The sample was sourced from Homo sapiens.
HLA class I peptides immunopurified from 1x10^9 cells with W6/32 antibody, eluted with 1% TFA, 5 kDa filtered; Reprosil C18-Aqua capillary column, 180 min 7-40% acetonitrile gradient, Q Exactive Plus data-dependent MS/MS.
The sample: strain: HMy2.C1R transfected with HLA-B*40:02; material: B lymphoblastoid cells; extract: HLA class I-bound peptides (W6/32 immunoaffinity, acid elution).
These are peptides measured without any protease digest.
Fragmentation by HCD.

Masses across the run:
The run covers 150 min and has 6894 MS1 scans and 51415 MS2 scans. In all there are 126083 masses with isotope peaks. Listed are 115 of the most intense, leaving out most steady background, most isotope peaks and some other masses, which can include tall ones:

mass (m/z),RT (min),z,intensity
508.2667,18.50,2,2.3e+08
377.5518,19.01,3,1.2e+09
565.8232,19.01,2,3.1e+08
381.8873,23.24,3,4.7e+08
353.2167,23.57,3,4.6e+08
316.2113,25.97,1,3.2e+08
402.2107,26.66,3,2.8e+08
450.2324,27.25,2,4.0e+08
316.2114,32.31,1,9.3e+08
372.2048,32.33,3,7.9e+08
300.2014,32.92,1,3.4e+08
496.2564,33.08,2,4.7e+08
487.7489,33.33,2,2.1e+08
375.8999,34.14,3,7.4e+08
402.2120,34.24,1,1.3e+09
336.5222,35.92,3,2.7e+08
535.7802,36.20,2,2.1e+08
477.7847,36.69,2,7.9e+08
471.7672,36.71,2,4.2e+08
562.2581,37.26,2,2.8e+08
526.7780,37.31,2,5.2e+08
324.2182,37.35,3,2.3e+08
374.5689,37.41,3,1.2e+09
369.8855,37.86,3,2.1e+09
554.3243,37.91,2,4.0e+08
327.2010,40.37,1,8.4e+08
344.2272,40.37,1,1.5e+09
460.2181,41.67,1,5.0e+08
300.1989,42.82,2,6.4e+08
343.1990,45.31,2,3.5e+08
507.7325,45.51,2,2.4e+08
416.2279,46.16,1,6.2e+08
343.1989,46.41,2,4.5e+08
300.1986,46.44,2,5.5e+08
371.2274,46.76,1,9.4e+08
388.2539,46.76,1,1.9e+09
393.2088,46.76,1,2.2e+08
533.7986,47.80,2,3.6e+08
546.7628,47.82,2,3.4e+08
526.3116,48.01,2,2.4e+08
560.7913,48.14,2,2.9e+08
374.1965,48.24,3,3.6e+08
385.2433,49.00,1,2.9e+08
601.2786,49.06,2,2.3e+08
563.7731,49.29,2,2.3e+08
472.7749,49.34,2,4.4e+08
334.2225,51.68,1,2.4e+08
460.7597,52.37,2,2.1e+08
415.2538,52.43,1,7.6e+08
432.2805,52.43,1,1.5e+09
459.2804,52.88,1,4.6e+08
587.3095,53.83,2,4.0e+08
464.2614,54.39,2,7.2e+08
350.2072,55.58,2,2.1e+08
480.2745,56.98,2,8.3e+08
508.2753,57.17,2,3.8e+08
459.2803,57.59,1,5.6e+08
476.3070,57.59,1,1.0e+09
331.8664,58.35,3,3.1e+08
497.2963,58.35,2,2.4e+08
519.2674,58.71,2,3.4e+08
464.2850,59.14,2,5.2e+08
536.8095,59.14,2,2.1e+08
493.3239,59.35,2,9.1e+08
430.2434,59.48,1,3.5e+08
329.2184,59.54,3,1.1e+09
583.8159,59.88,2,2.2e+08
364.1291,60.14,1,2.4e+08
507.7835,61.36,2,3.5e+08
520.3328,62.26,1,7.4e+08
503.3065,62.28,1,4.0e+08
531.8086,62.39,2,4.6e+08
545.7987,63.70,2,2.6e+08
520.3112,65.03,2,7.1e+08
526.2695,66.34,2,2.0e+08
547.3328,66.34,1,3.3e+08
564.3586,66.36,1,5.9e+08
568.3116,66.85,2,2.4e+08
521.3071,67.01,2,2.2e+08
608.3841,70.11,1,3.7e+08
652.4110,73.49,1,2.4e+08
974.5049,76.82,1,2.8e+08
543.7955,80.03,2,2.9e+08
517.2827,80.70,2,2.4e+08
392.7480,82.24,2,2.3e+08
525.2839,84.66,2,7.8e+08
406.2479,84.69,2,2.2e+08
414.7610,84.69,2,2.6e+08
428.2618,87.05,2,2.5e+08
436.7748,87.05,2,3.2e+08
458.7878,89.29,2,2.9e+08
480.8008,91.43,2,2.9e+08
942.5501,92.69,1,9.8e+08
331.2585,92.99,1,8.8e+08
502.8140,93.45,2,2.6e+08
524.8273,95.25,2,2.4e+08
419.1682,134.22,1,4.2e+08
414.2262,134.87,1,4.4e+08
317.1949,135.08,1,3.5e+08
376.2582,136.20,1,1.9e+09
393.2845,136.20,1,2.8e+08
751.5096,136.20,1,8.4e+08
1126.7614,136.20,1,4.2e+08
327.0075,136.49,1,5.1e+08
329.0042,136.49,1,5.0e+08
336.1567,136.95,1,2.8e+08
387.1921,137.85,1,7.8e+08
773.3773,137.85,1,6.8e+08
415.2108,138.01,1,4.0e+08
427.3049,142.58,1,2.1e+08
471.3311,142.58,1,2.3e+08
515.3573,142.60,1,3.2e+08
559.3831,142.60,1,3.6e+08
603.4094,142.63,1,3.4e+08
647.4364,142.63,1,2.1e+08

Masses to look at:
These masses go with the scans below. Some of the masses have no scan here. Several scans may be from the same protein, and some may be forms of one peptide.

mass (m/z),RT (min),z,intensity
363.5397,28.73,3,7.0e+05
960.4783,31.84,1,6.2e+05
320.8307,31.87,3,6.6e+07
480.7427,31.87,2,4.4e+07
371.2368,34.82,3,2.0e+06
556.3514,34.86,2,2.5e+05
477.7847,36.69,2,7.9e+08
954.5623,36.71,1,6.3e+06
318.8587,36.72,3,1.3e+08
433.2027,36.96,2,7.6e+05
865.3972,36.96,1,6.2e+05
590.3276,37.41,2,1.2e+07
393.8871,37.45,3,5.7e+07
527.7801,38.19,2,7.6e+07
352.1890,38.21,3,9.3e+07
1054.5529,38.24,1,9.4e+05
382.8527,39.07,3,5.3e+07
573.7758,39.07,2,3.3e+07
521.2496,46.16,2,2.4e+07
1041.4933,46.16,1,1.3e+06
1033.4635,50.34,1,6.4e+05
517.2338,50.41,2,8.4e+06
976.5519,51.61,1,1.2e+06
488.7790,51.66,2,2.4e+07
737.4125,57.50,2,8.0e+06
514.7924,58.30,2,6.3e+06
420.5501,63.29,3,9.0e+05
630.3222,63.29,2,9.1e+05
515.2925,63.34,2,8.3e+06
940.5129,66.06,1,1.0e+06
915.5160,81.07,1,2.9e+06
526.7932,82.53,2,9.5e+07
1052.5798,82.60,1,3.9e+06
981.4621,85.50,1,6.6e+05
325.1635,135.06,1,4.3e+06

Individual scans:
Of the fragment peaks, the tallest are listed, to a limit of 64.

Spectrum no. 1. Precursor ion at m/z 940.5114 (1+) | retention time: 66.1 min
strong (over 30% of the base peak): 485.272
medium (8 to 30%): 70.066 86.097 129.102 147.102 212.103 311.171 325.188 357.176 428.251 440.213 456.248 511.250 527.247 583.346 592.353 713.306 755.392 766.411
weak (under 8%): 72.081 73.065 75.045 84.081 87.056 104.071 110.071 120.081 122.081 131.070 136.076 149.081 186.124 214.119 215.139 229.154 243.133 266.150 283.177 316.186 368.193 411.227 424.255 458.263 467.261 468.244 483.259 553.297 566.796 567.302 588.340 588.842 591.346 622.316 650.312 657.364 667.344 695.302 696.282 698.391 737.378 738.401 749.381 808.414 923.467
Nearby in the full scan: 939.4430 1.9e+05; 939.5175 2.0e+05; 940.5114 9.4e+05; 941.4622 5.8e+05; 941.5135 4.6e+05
Potential peptides:
  LENVPNVGV	confident
From: Biliverdin reductase A (BLVRA, P53004)
Fragment ions: y5 = 485.272, y7 = 698.391, b2 = 243.133, b3 = 357.176, b4 = 456.248, b5 = 553.297, b6 = 667.344, b7 = 766.411, y5-NH3 = 468.244, b6-NH3 = 650.312, b7-NH3 = 749.381, a2 = 215.139, a4 = 428.251, precursor-NH3 = 923.467, NVP internal = 311.171, PNVG internal = 368.193, ENVP internal = 440.213, immonium P = 70.066, immonium V = 72.081, immonium L/I = 86.097, immonium N = 87.056
Likely co-fragmented peptide: GEPNIDSPL [z=1] - y2 = 229.154, y3 = 316.186, b5 = 511.250, b7 = 713.306, y7 = 755.392

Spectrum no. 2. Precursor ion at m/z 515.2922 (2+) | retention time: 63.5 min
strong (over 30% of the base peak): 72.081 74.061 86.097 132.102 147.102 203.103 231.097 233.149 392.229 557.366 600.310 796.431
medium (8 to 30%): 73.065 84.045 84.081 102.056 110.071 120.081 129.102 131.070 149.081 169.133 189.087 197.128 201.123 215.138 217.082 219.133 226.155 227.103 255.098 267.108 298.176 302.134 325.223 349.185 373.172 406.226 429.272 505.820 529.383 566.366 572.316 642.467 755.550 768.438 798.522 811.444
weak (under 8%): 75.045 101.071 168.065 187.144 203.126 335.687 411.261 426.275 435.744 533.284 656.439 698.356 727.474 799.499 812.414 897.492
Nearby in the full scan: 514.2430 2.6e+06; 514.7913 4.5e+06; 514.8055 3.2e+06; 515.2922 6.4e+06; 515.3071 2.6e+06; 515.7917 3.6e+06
Potential peptides:
  HEGKVFISL	fairly confident
From: Serine incorporator 2 (SERINC2, Q96SA4)
Fragment ions: y1 = 132.102, y2 = 219.133, b2 = 267.108, b6 = 698.356, b7 = 811.444, b7²⁺ = 406.226, y2-H2O = 201.123, b5-H2O = 533.284, immonium V = 72.081, immonium E-H2O = 84.045, immonium K-NH3 = 84.081, immonium L/I = 86.097, immonium E = 102.056, immonium H = 110.071, immonium F = 120.081

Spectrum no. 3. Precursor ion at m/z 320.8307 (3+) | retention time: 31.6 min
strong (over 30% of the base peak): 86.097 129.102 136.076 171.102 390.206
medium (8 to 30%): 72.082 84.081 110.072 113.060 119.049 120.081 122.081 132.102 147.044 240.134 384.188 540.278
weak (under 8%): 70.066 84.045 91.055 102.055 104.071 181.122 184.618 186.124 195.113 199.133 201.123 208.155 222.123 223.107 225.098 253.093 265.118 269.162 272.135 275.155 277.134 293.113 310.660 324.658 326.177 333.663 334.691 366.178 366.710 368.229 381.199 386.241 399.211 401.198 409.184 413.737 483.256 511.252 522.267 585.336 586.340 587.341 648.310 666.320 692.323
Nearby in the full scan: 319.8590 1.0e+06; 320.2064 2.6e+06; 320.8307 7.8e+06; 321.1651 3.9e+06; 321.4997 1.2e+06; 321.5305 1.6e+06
Potential peptides:
  YEKGVDHL	confident
From: Mitochondrial import receptor subunit TOM20 homolog (TOMM20, Q15388)
Fragment ions: y1 = 132.102, y2 = 269.162, y3 = 384.188, y4 = 483.256, y5 = 540.278, y6²⁺ = 334.691, y7²⁺ = 399.211, b2 = 293.113, b6 = 692.323, y3-H2O = 366.178, y5-H2O = 522.267, y6-NH3²⁺ = 326.177, y7-H2O²⁺ = 390.206, a2 = 265.118, KG internal = 186.124, DH-CO internal = 225.098, DH internal = 253.093, GVDH internal = 409.184, immonium V = 72.082, immonium E-H2O = 84.045, immonium K-NH3 = 84.081, immonium L/I = 86.097, immonium E = 102.055, immonium H = 110.072, immonium Y = 136.076

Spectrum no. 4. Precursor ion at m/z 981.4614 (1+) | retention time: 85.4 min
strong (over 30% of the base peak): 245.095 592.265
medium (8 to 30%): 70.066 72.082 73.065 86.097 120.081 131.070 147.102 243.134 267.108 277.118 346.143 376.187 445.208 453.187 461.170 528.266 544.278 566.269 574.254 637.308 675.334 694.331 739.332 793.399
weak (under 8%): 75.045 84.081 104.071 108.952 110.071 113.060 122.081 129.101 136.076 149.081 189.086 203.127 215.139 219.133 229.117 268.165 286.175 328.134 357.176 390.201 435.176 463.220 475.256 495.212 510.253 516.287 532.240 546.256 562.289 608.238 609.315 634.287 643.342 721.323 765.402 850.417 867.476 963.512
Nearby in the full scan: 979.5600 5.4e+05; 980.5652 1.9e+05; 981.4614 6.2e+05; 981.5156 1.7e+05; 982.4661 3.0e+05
Potential peptides:
  LEFPM[Oxidation]TDL	confident
From: Target of Myb1 membrane trafficking protein (TOM1, O60784)
Fragment ions: y4 = 495.212, y5 = 592.265, y6 = 739.332, b2 = 243.134, b3 = 390.201, b5 = 634.287, y2-H2O = 229.117, y5-CH4SO = 528.266, y5-H2O = 574.254, y6-CH4SO = 675.334, y6-H2O = 721.323, a2 = 215.139, PM[Oxidation]T-H2O internal = 328.134, PM[Oxidation]T internal = 346.143, PM[Oxidation]TD internal = 461.170, immonium P = 70.066, immonium L/I = 86.097, immonium F = 120.081

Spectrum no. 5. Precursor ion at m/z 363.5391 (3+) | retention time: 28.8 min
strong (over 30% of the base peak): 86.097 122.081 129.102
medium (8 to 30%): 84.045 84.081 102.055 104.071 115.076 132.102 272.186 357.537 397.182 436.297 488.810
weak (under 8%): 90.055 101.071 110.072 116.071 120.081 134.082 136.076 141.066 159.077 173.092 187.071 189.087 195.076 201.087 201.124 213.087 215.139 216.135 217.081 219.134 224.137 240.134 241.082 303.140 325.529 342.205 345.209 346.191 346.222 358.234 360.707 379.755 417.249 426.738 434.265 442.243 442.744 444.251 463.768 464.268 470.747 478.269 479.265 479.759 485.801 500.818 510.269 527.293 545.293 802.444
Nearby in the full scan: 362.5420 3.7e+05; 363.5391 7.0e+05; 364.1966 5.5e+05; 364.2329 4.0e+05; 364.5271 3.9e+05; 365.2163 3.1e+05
Potential peptides:
  QERLQSKSL	confident
From: Kinetochore-associated protein DSN1 homolog (DSN1, Q9H410)
Fragment ions: y1 = 132.102, y2 = 219.134, y4 = 434.265, b4 = 527.293, b8²⁺ = 479.265, y2-H2O = 201.124, y5-NH3 = 545.293, b2-NH3 = 241.082, b3-NH3 = 397.182, b4-NH3 = 510.269, b7-H2O²⁺ = 426.738, b8-NH3²⁺ = 470.747, a1 = 101.071, precursor-H2O³⁺ = 357.537, immonium E-H2O = 84.045, immonium K-NH3 = 84.081, immonium L/I = 86.097, immonium E = 102.055

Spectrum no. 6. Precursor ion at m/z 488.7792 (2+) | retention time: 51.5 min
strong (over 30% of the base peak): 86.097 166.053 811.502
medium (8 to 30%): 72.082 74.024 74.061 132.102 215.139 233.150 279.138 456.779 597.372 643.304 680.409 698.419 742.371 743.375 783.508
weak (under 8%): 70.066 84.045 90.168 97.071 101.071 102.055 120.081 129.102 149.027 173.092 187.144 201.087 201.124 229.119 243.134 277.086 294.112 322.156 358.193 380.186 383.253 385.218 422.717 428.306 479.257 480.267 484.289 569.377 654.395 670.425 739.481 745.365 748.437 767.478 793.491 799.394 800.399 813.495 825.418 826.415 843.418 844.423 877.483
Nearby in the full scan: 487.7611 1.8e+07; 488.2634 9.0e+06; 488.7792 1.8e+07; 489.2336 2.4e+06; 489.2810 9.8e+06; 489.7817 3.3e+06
Potential peptides:
  VERVITIM[Oxidation]	confident
From: Small ribosomal subunit protein uS13 (RPS18, P62269)
Fragment ions: y1 = 166.053, y2 = 279.138, y3 = 380.186, y6 = 748.437, y7 = 877.483, b2 = 229.119, b3 = 385.218, b4 = 484.289, b5 = 597.372, b6 = 698.419, b7 = 811.502, y2-CH4SO = 215.139, b6-H2O = 680.409, b7-H2O = 793.491, a2 = 201.124, a5 = 569.377, a6 = 670.425, a7 = 783.508, precursor-CH4SO²⁺ = 456.779, precursor-NH3²⁺ = 480.267, immonium V = 72.082, immonium T = 74.061, immonium E-H2O = 84.045, immonium L/I = 86.097, immonium E = 102.055

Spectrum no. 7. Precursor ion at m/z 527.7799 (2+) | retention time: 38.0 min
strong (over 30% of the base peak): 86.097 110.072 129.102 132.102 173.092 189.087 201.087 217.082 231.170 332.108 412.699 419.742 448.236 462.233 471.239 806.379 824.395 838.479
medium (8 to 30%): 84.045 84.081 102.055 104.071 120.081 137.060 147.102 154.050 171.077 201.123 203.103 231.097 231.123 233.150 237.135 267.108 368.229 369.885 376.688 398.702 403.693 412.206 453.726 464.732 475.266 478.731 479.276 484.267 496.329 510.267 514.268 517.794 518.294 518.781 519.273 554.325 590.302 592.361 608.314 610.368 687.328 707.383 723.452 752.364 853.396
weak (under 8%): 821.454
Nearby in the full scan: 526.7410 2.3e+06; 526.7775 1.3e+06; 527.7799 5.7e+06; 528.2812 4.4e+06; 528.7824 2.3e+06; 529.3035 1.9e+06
Potential peptides:
  SEDLNKHVL	confident
From: Zinc finger protein 217 (ZNF217, O75362)
Fragment ions: y1 = 132.102, y2 = 231.170, y3 = 368.229, y4 = 496.329, y5 = 610.368, y6 = 723.452, y7 = 838.479, y7²⁺ = 419.742, y8²⁺ = 484.267, b2 = 217.082, b3 = 332.108, b6 = 687.328, b7 = 824.395, b7²⁺ = 412.699, b8²⁺ = 462.233, y7-NH3 = 821.454, b7-H2O = 806.379, b7-H2O²⁺ = 403.693, a2 = 189.087, HV internal = 237.135, NKHV internal = 479.276, immonium E-H2O = 84.045, immonium K-NH3 = 84.081, immonium L/I = 86.097, immonium E = 102.055, immonium H = 110.072

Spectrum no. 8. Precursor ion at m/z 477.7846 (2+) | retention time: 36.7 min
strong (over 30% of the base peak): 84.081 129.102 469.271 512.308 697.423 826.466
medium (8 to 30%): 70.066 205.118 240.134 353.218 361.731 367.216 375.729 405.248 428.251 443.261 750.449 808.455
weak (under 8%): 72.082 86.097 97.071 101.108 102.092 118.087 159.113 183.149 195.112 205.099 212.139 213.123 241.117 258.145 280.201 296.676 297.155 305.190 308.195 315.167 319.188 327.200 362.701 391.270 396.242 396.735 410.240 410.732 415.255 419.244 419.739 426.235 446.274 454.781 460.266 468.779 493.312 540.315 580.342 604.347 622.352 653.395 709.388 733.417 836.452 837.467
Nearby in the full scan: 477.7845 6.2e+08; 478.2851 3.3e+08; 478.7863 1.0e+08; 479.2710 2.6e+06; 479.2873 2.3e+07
Potential peptides:
  KEGKPPISV	confident
From: AP-1 complex subunit mu-1 (AP1M1, Q9BXS5)
Fragment ions: y1 = 118.087, y2 = 205.118, y4 = 415.255, y5 = 512.308, y7 = 697.423, y8 = 826.466, b2 = 258.145, b3 = 315.167, b4 = 443.261, b5 = 540.315, b6²⁺ = 319.188, b7 = 750.449, b7²⁺ = 375.729, b8²⁺ = 419.244, y8-H2O = 808.455, b2-H2O = 240.134, b2-NH3 = 241.117, b3-H2O = 297.155, b4-NH3 = 426.235, b7-NH3 = 733.417, b7-NH3²⁺ = 367.216, b8-H2O²⁺ = 410.240, b8-NH3²⁺ = 410.732, a1 = 101.108, precursor-H2O²⁺ = 468.779, precursor-NH3²⁺ = 469.271, PP internal = 195.112, PPI internal = 308.195, immonium P = 70.066, immonium V = 72.082, immonium K-NH3 = 84.081, immonium L/I = 86.097

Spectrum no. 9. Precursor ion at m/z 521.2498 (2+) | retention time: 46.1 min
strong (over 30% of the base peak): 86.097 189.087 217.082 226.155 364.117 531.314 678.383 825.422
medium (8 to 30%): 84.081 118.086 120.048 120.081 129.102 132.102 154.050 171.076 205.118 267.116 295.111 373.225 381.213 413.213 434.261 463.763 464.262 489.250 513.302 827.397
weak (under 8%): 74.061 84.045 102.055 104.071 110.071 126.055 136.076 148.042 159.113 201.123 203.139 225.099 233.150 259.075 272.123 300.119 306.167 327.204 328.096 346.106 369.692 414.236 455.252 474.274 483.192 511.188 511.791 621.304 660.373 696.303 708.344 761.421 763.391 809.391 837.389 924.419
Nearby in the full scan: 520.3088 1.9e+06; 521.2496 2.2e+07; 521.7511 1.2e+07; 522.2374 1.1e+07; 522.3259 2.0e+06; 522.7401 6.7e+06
Potential peptides:
  SEM[Oxidation]FPKTSV	confident
From: Zinc finger protein 217 (ZNF217, O75362)
Fragment ions: y1 = 118.086, y2 = 205.118, y3 = 306.167, y4 = 434.261, y5 = 531.314, y6 = 678.383, y7 = 825.422, y7²⁺ = 413.213, b2 = 217.082, b3 = 364.117, b4 = 511.188, b7 = 837.389, b8 = 924.419, y5-H2O = 513.302, y6-H2O = 660.373, y7-CH4SO = 761.421, y7-CH4SO²⁺ = 381.213, b3-CH4SO = 300.119, b3-H2O = 346.106, a2 = 189.087, a4 = 483.192, a7 = 809.391, precursor-CH4SO²⁺ = 489.250, PK internal = 226.155, M[Oxidation]F-CO internal = 267.116, M[Oxidation]F internal = 295.111, PKT internal = 327.204, FPK internal = 373.225, PKTS internal = 414.236, FPKT internal = 474.274, immonium T = 74.061, immonium E-H2O = 84.045, immonium K-NH3 = 84.081, immonium E = 102.055, immonium F = 120.081

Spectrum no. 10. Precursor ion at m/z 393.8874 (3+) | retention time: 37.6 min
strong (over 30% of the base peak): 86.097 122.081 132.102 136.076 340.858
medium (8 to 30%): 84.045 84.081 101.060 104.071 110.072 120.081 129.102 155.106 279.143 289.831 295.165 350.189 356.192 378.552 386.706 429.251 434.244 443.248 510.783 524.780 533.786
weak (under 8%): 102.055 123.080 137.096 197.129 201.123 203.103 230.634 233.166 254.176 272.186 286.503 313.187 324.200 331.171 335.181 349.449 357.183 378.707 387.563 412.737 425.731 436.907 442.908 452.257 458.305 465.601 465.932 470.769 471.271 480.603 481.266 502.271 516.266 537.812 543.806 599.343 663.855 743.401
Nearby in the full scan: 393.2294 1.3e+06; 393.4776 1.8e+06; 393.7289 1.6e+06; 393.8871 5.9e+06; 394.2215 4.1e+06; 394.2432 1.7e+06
Potential peptides:
  RERDSKLYL	confident
From: Vacuolar ATPase assembly protein VMA12 (VMA12, Q8N511)
Fragment ions: y1 = 132.102, y2 = 295.165, b4²⁺ = 279.143, b6²⁺ = 386.706, b7²⁺ = 443.248, b8²⁺ = 524.780, b7-H2O²⁺ = 434.244, b8-NH3²⁺ = 516.266, immonium E-H2O = 84.045, immonium K-NH3 = 84.081, immonium L/I = 86.097, immonium E = 102.055, immonium Y = 136.076

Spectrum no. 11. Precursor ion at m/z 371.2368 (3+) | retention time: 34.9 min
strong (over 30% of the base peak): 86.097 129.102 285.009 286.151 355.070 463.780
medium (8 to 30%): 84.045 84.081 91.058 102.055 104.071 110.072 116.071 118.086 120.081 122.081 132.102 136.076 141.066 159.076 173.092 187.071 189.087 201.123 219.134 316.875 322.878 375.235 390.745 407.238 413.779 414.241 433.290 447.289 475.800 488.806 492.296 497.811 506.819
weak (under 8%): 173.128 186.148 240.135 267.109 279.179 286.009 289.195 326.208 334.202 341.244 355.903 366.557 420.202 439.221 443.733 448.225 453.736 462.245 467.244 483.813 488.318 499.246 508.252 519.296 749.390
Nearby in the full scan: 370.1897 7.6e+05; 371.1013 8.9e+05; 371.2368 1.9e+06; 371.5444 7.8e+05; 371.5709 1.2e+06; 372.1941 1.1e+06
Potential peptides:
  REPRKIITV	confident
From: Eukaryotic translation initiation factor 4 gamma 3 (EIF4G3, O43432)
Fragment ions: y1 = 118.086, y2 = 219.134, y7²⁺ = 413.779, b2 = 286.151, b5²⁺ = 334.202, b6²⁺ = 390.745, b7²⁺ = 447.289, b8²⁺ = 497.811, y2-H2O = 201.123, b8-H2O²⁺ = 488.806, immonium E-H2O = 84.045, immonium K-NH3 = 84.081, immonium L/I = 86.097, immonium E = 102.055

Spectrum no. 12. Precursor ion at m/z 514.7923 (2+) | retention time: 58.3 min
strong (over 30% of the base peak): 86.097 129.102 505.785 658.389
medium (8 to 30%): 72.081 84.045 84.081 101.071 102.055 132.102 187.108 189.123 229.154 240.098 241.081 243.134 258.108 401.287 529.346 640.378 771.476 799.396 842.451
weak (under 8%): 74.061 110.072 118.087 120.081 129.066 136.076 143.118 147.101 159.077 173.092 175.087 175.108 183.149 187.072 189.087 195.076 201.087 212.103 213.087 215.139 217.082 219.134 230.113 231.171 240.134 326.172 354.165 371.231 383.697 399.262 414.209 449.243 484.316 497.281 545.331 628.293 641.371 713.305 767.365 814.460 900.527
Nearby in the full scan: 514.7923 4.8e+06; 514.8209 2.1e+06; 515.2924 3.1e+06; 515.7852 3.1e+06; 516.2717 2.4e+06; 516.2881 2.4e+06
Potential peptides:
  QEIEQRLL	fairly confident
  QELEQRLL	doubtful
From: Transcriptional repressor p66-alpha (GATAD2A, Q86YP4) (or a close relative)
Fragment ions (best match): y1 = 132.102, y3 = 401.287, y4 = 529.346, y5 = 658.389, y6 = 771.476, b2 = 258.108, b5 = 628.293, b7²⁺ = 449.243, y5-H2O = 640.378, b2-H2O = 240.098, b2-NH3 = 241.081, b3-NH3 = 354.165, b6-NH3 = 767.365, b6-H2O²⁺ = 383.697, a1 = 101.071, a2 = 230.113, precursor-H2O²⁺ = 505.785, EI-CO internal = 215.139, EI internal = 243.134, EQR internal = 414.209, immonium E-H2O = 84.045, immonium L/I = 86.097, immonium E = 102.055

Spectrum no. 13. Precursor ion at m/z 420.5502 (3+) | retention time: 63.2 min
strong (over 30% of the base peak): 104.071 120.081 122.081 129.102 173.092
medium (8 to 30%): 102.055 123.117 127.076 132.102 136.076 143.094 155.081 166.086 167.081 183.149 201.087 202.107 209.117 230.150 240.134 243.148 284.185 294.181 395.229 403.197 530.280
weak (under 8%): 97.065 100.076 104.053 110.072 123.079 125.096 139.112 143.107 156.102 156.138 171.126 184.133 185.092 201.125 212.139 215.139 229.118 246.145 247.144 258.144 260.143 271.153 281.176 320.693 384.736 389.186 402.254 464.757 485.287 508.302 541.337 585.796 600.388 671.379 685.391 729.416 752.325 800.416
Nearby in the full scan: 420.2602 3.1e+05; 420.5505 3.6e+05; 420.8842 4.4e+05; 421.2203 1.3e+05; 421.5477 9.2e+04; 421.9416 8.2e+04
Potential peptides:
  AEMKEYITKF	confident
From: Kinetochore-associated protein DSN1 homolog (DSN1, Q9H410)
Fragment ions: y1 = 166.086, y2 = 294.181, y3 = 395.229, y5 = 671.379, y6 = 800.416, y7²⁺ = 464.757, y8²⁺ = 530.280, b2 = 201.087, b6 = 752.325, y4-NH3²⁺ = 246.145, y9-H2O²⁺ = 585.796, a2 = 173.092, EMK internal = 389.186, immonium E = 102.055, immonium M = 104.053, immonium F = 120.081, immonium Y = 136.076

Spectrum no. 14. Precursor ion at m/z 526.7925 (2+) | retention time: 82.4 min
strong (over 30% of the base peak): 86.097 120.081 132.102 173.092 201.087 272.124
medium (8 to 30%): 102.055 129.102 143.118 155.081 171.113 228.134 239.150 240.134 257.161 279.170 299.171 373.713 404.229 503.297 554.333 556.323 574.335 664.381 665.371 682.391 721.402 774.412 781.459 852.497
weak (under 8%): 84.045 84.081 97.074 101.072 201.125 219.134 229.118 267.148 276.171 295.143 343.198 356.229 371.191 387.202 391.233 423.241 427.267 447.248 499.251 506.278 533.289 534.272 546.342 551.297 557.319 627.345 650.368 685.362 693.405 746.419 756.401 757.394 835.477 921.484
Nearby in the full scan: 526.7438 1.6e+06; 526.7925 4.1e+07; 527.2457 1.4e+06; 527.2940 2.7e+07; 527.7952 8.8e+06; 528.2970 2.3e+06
Potential peptides:
  AEAVQKFFL	confident
From: Mitochondrial import receptor subunit TOM20 homolog (TOMM20, Q15388)
Fragment ions: y1 = 132.102, y2 = 279.170, y4 = 554.333, y5 = 682.391, y6 = 781.459, y6²⁺ = 391.233, y7 = 852.497, b2 = 201.087, b3 = 272.124, b4 = 371.191, b5 = 499.251, b6 = 627.345, b7 = 774.412, b8 = 921.484, y5-NH3 = 665.371, y7-NH3 = 835.477, b7-H2O = 756.401, b7-NH3 = 757.394, a2 = 173.092, a4 = 343.198, a7 = 746.419, AV-CO internal = 143.118, AV internal = 171.113, VQ internal = 228.134, QK internal = 257.161, FF-CO internal = 267.148, KF internal = 276.171, FF internal = 295.143, AVQ internal = 299.171, VQK internal = 356.229, QKF internal = 404.229, KFF internal = 423.241, AVQK internal = 427.267, VQKF internal = 503.297, QKFF internal = 551.297, immonium E-H2O = 84.045, immonium K-NH3 = 84.081, immonium L/I = 86.097, immonium Q = 101.072, immonium E = 102.055, immonium F = 120.081

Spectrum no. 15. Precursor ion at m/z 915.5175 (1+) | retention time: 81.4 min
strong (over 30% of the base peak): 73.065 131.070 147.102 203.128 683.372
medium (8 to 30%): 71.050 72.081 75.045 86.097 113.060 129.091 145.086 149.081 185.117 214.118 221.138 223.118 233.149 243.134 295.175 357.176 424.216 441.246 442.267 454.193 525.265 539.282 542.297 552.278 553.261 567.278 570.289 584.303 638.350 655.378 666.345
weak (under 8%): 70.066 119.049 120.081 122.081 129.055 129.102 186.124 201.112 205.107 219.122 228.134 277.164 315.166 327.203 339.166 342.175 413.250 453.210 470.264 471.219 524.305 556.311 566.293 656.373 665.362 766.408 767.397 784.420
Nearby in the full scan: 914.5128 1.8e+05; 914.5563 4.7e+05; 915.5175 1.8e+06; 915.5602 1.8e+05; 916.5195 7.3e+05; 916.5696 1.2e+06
Potential peptides:
  IEGGLNVTL	confident
From: Poly(rC)-binding protein 2 (PCBP2, Q15366)
Fragment ions: y2 = 233.149, b2 = 243.134, b4 = 357.176, b5 = 470.264, b6 = 584.303, b7 = 683.372, b8 = 784.420, y7-H2O = 655.378, b4-H2O = 339.166, b6-H2O = 566.293, b6-NH3 = 567.278, b7-H2O = 665.362, b7-NH3 = 666.345, b8-H2O = 766.408, b8-NH3 = 767.397, a5 = 442.267, a6 = 556.311, GGL internal = 228.134, NVT internal = 315.166, LNV internal = 327.203, GGLN internal = 342.175, immonium V = 72.081, immonium L/I = 86.097

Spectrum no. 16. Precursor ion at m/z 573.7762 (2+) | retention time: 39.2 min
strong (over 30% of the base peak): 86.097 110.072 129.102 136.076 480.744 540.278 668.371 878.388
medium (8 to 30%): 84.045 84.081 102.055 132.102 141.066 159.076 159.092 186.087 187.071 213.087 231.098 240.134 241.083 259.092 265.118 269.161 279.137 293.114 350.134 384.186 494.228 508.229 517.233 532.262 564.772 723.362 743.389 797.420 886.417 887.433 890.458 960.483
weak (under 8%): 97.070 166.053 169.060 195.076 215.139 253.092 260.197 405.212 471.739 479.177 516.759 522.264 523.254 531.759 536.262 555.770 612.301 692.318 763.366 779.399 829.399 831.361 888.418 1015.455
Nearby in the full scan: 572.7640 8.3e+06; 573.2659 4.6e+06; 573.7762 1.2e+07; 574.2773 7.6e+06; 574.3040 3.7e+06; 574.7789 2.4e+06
Relative to scan 3, the neutral mass is about 186.07 Da heavier. Recurring here: scan 3's y1, y2, y3 and y5. Moved by the same mass: that scan's b2 to 479.177 (b4 here), b6 to 878.388 (b8 here).
Potential peptides:
  GEYEKGVDHL	confident
From: Mitochondrial import receptor subunit TOM20 homolog (TOMM20, Q15388)
Fragment ions: y1 = 132.102, y2 = 269.161, y3 = 384.186, y5 = 540.278, y6 = 668.371, y7 = 797.420, y8 = 960.483, y8²⁺ = 480.744, b2 = 187.071, b3 = 350.134, b4 = 479.177, b7 = 763.366, b8 = 878.388, b9 = 1015.455, b9²⁺ = 508.229, y5-H2O = 522.264, y7-H2O = 779.399, y8-H2O²⁺ = 471.739, y9-H2O²⁺ = 536.262, b2-H2O = 169.060, a2 = 159.076, precursor-H2O²⁺ = 564.772, DH internal = 253.092, EY-CO internal = 265.118, EY internal = 293.114, immonium E-H2O = 84.045, immonium K-NH3 = 84.081, immonium L/I = 86.097, immonium E = 102.055, immonium H = 110.072, immonium Y = 136.076

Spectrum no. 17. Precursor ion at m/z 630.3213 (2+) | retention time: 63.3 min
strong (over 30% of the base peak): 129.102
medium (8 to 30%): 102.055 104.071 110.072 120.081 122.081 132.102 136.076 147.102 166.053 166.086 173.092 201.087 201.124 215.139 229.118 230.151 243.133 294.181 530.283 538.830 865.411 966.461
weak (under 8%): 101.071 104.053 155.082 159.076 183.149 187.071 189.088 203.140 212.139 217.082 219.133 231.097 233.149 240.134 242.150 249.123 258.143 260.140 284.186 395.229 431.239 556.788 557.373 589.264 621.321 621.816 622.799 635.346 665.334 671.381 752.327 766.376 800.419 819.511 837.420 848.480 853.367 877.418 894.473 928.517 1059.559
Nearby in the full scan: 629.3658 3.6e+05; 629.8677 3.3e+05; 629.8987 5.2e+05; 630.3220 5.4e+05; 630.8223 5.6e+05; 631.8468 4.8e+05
Same neutral mass as scan 13, at another charge and at about the same time. The peaks in common include scan 13's b2, b6, y1, y2, y3, y5, y6 and y8²⁺.
Potential peptides:
  AEMKEYITKF	confident
From: Kinetochore-associated protein DSN1 homolog (DSN1, Q9H410)
Fragment ions: y1 = 166.086, y2 = 294.181, y3 = 395.229, y5 = 671.381, y6 = 800.419, y7 = 928.517, y8 = 1059.559, y8²⁺ = 530.283, b2 = 201.087, b5 = 589.264, b6 = 752.327, b7 = 865.411, b8 = 966.461, a2 = 173.092, a7 = 837.420, precursor-H2O²⁺ = 621.321, precursor-NH3²⁺ = 621.816, immonium E = 102.055, immonium M = 104.053, immonium F = 120.081, immonium Y = 136.076

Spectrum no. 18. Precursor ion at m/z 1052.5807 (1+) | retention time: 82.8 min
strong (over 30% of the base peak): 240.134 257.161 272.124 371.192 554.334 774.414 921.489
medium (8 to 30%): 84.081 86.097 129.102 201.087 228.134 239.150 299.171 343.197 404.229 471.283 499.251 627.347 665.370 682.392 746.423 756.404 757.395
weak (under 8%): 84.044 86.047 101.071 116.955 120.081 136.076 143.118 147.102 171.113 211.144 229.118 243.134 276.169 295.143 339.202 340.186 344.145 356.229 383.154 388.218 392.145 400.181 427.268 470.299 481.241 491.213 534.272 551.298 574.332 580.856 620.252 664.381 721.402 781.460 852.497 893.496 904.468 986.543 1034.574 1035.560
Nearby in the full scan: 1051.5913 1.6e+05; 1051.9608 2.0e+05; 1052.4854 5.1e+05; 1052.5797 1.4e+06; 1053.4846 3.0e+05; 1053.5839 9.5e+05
The same neutral mass as scan 14, at another charge and at about the same time. Shared peaks include scan 14's b5, b6, b7, b8, y4, y5, y6 and y7.
Potential peptides:
  AEAVQKFFL	confident
From: Mitochondrial import receptor subunit TOM20 homolog (TOMM20, Q15388)
Fragment ions: y4 = 554.334, y5 = 682.392, y6 = 781.460, y7 = 852.497, b2 = 201.087, b3 = 272.124, b4 = 371.192, b5 = 499.251, b6 = 627.347, b7 = 774.414, b8 = 921.489, y5-NH3 = 665.370, b5-H2O = 481.241, b7-H2O = 756.404, b7-NH3 = 757.395, a4 = 343.197, a7 = 746.423, precursor-H2O = 1034.574, precursor-NH3 = 1035.560, AV-CO internal = 143.118, AV internal = 171.113, VQ internal = 228.134, QK internal = 257.161, KF internal = 276.169, FF internal = 295.143, AVQ internal = 299.171, VQK internal = 356.229, QKF internal = 404.229, AVQK internal = 427.268, QKFF internal = 551.298, immonium E-H2O = 84.044, immonium K-NH3 = 84.081, immonium L/I = 86.097, immonium Q = 101.071, immonium F = 120.081

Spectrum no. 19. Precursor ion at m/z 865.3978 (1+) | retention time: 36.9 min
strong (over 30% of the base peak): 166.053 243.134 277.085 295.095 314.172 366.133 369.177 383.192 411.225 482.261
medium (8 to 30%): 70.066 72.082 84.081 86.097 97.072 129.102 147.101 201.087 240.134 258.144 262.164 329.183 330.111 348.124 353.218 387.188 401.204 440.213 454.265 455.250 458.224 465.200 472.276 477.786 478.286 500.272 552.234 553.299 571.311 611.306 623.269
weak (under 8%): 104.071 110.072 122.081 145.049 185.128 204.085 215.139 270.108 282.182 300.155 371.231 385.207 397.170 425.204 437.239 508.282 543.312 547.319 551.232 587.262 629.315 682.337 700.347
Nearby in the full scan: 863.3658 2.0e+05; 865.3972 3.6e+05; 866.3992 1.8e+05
Potential peptides:
  LEASVAEM[Oxidation]	confident
From: Kinetochore-associated protein DSN1 homolog (DSN1, Q9H410)
Fragment ions: y1 = 166.053, y2 = 295.095, y3 = 366.133, y4 = 465.200, y5 = 552.234, y6 = 623.269, b2 = 243.134, b3 = 314.172, b4 = 401.204, b5 = 500.272, b6 = 571.311, b7 = 700.347, y2-H2O = 277.085, y3-H2O = 348.124, b4-H2O = 383.192, b5-H2O = 482.261, b6-H2O = 553.299, b7-H2O = 682.337, a2 = 215.139, a5 = 472.276, a6 = 543.312, EA internal = 201.087, ASV-H2O internal = 240.134, ASV internal = 258.144, VAE internal = 300.155, ASVA internal = 329.183, EASV internal = 387.188, immonium V = 72.082, immonium L/I = 86.097

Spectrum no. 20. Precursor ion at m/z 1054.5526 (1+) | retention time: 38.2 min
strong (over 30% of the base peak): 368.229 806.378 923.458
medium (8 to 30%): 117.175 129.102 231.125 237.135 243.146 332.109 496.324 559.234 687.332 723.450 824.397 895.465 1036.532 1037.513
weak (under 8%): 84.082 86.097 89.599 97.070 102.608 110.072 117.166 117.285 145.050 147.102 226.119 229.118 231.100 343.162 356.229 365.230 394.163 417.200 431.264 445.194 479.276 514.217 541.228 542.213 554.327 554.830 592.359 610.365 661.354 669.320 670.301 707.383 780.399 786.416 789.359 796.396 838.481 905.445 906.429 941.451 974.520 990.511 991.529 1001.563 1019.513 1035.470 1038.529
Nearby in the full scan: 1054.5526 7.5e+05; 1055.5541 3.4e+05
The same neutral mass as scan 7, at another charge and at about the same time. The peaks in common include that scan's b3, b6, b7, y3, y4, y5, y6 and y7.
Potential peptides:
  SEDLNKHVL	confident
From: Zinc finger protein 217 (ZNF217, O75362)
Fragment ions: y3 = 368.229, y4 = 496.324, y5 = 610.365, y6 = 723.450, y7 = 838.481, b3 = 332.109, b4 = 445.194, b5 = 559.234, b6 = 687.332, b7 = 824.397, b8 = 923.458, b5-H2O = 541.228, b5-NH3 = 542.213, b6-H2O = 669.320, b6-NH3 = 670.301, b7-H2O = 806.378, b8-H2O = 905.445, b8-NH3 = 906.429, a4 = 417.200, a7 = 796.396, a8 = 895.465, precursor-H2O = 1036.532, precursor-NH3 = 1037.513, DL internal = 229.118, HV internal = 237.135, NK internal = 243.146, DLN internal = 343.162, LNK internal = 356.229, KHV internal = 365.230, NKHV internal = 479.276, immonium K-NH3 = 84.082, immonium L/I = 86.097, immonium H = 110.072

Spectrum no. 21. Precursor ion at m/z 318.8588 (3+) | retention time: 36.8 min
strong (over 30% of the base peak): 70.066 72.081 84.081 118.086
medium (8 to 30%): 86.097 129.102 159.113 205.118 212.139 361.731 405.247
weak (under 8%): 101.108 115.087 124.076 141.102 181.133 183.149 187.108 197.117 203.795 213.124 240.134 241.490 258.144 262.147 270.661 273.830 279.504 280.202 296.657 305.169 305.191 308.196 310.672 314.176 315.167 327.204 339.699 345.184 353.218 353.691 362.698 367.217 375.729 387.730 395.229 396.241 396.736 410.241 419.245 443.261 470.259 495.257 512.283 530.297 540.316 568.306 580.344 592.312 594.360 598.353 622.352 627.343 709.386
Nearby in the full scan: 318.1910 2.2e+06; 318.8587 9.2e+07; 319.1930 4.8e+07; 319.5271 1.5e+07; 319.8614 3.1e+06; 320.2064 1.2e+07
Same neutral mass as scan 8, at another charge and at about the same time. Recurring here: scan 8's b2, b3, b4, b5, b7²⁺, b8²⁺, y1 and y2.
Potential peptides:
  KEGKPPISV	confident
From: AP-1 complex subunit mu-1 (AP1M1, Q9BXS5)
Fragment ions: y1 = 118.086, y2 = 205.118, b2 = 258.144, b3 = 315.167, b4 = 443.261, b5 = 540.316, b5²⁺ = 270.661, b7²⁺ = 375.729, b8²⁺ = 419.245, y2-H2O = 187.108, b2-H2O = 240.134, b5-NH3²⁺ = 262.147, b6-NH3²⁺ = 310.672, b7-NH3²⁺ = 367.217, b8-H2O²⁺ = 410.241, a1 = 101.108, PPI internal = 308.196, PPIS internal = 395.229, immonium P = 70.066, immonium V = 72.081, immonium K-NH3 = 84.081, immonium L/I = 86.097

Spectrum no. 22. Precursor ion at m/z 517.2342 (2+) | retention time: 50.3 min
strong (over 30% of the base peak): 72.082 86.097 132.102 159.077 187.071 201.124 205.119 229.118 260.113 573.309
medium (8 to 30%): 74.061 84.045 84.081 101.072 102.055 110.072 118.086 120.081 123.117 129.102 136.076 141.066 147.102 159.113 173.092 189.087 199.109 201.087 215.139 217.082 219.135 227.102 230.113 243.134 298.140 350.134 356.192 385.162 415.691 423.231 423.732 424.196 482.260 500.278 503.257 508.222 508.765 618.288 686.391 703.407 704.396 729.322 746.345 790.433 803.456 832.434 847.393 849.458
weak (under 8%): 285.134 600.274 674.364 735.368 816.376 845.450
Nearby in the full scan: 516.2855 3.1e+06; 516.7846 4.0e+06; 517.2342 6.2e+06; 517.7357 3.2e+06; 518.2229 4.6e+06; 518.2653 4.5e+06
Potential peptides:
  GETQDFHSL	confident
From: Nuclear protein localization protein 4 homolog (NPLOC4, Q8TAT6)
Fragment ions: y1 = 132.102, y2 = 219.135, y3 = 356.192, y4 = 503.257, y5 = 618.288, y6 = 746.345, y7 = 847.393, y7²⁺ = 424.196, b2 = 187.071, y2-H2O = 201.124, y5-H2O = 600.274, y6-NH3 = 729.322, y7-NH3²⁺ = 415.691, a2 = 159.077, precursor-H2O²⁺ = 508.222, immonium T = 74.061, immonium E-H2O = 84.045, immonium L/I = 86.097, immonium Q = 101.072, immonium E = 102.055, immonium H = 110.072, immonium F = 120.081

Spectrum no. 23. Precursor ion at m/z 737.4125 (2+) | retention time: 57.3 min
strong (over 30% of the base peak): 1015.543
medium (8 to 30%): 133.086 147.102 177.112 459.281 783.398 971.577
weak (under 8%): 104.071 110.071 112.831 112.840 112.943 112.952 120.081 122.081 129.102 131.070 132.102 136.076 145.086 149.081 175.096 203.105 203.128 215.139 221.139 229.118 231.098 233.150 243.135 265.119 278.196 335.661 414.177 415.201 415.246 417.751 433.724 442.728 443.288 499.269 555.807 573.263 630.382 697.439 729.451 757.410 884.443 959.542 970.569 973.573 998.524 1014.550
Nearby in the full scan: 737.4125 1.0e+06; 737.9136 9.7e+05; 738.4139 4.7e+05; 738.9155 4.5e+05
Potential peptides: not identified

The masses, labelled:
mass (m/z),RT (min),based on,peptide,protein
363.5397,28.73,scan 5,QERLQSKSL,DSN1
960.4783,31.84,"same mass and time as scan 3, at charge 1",YEKGVDHL,TOMM20
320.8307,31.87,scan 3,YEKGVDHL,TOMM20
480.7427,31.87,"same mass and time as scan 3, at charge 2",YEKGVDHL,TOMM20
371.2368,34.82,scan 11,REPRKIITV,EIF4G3
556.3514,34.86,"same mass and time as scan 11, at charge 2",REPRKIITV,EIF4G3
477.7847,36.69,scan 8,KEGKPPISV,AP1M1
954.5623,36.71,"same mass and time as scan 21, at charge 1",KEGKPPISV,AP1M1
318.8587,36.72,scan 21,KEGKPPISV,AP1M1
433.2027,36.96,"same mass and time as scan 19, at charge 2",LEASVAEM[Oxidation],DSN1
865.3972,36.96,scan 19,LEASVAEM[Oxidation],DSN1
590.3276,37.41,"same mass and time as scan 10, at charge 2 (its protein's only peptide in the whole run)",RERDSKLYL,VMA12 (rests on one peptide)
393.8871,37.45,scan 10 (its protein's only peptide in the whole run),RERDSKLYL,VMA12 (rests on one peptide)
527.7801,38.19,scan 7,SEDLNKHVL,ZNF217
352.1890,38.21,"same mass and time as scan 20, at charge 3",SEDLNKHVL,ZNF217
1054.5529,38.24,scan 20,SEDLNKHVL,ZNF217
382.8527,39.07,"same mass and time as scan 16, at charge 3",GEYEKGVDHL,TOMM20
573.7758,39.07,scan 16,GEYEKGVDHL,TOMM20
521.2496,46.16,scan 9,SEM[Oxidation]FPKTSV,ZNF217
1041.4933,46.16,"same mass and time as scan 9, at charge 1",SEM[Oxidation]FPKTSV,ZNF217
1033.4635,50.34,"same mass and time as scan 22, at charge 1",GETQDFHSL,NPLOC4
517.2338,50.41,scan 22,GETQDFHSL,NPLOC4
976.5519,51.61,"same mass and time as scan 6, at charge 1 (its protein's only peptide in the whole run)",VERVITIM[Oxidation],RPS18 (rests on one peptide)
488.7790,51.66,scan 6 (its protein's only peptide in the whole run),VERVITIM[Oxidation],RPS18 (rests on one peptide)
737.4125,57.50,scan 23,no label,-
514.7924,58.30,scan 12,QEIEQRLL,GATAD2A (or a close relative)
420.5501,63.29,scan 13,AEMKEYITKF,DSN1
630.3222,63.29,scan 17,AEMKEYITKF,DSN1
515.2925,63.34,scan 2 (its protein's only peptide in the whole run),HEGKVFISL,SERINC2 (rests on one peptide)
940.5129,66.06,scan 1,LENVPNVGV,BLVRA
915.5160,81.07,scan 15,IEGGLNVTL,PCBP2
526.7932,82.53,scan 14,AEAVQKFFL,TOMM20
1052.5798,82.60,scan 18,AEAVQKFFL,TOMM20
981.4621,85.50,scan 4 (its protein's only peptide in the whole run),LEFPM[Oxidation]TDL,TOM1 (rests on one peptide)
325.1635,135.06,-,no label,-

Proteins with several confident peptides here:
- Scans 3, 14, 16 and 18: 3 peptides of Mitochondrial import receptor subunit TOM20 homolog (TOMM20, Q15388). These scans cover residues 63-71 and 84-93 of its 145 residues.
- Scans 5, 13, 17 and 19: 3 peptides of Kinetochore-associated protein DSN1 homolog (DSN1, Q9H410). These scans cover residues 70-78 and 204-218 of its 356 residues.
- Scans 7, 9 and 20: 2 peptides of Zinc finger protein 217 (ZNF217, O75362). These scans cover residues 77-85 and 839-847 of its 1048 residues.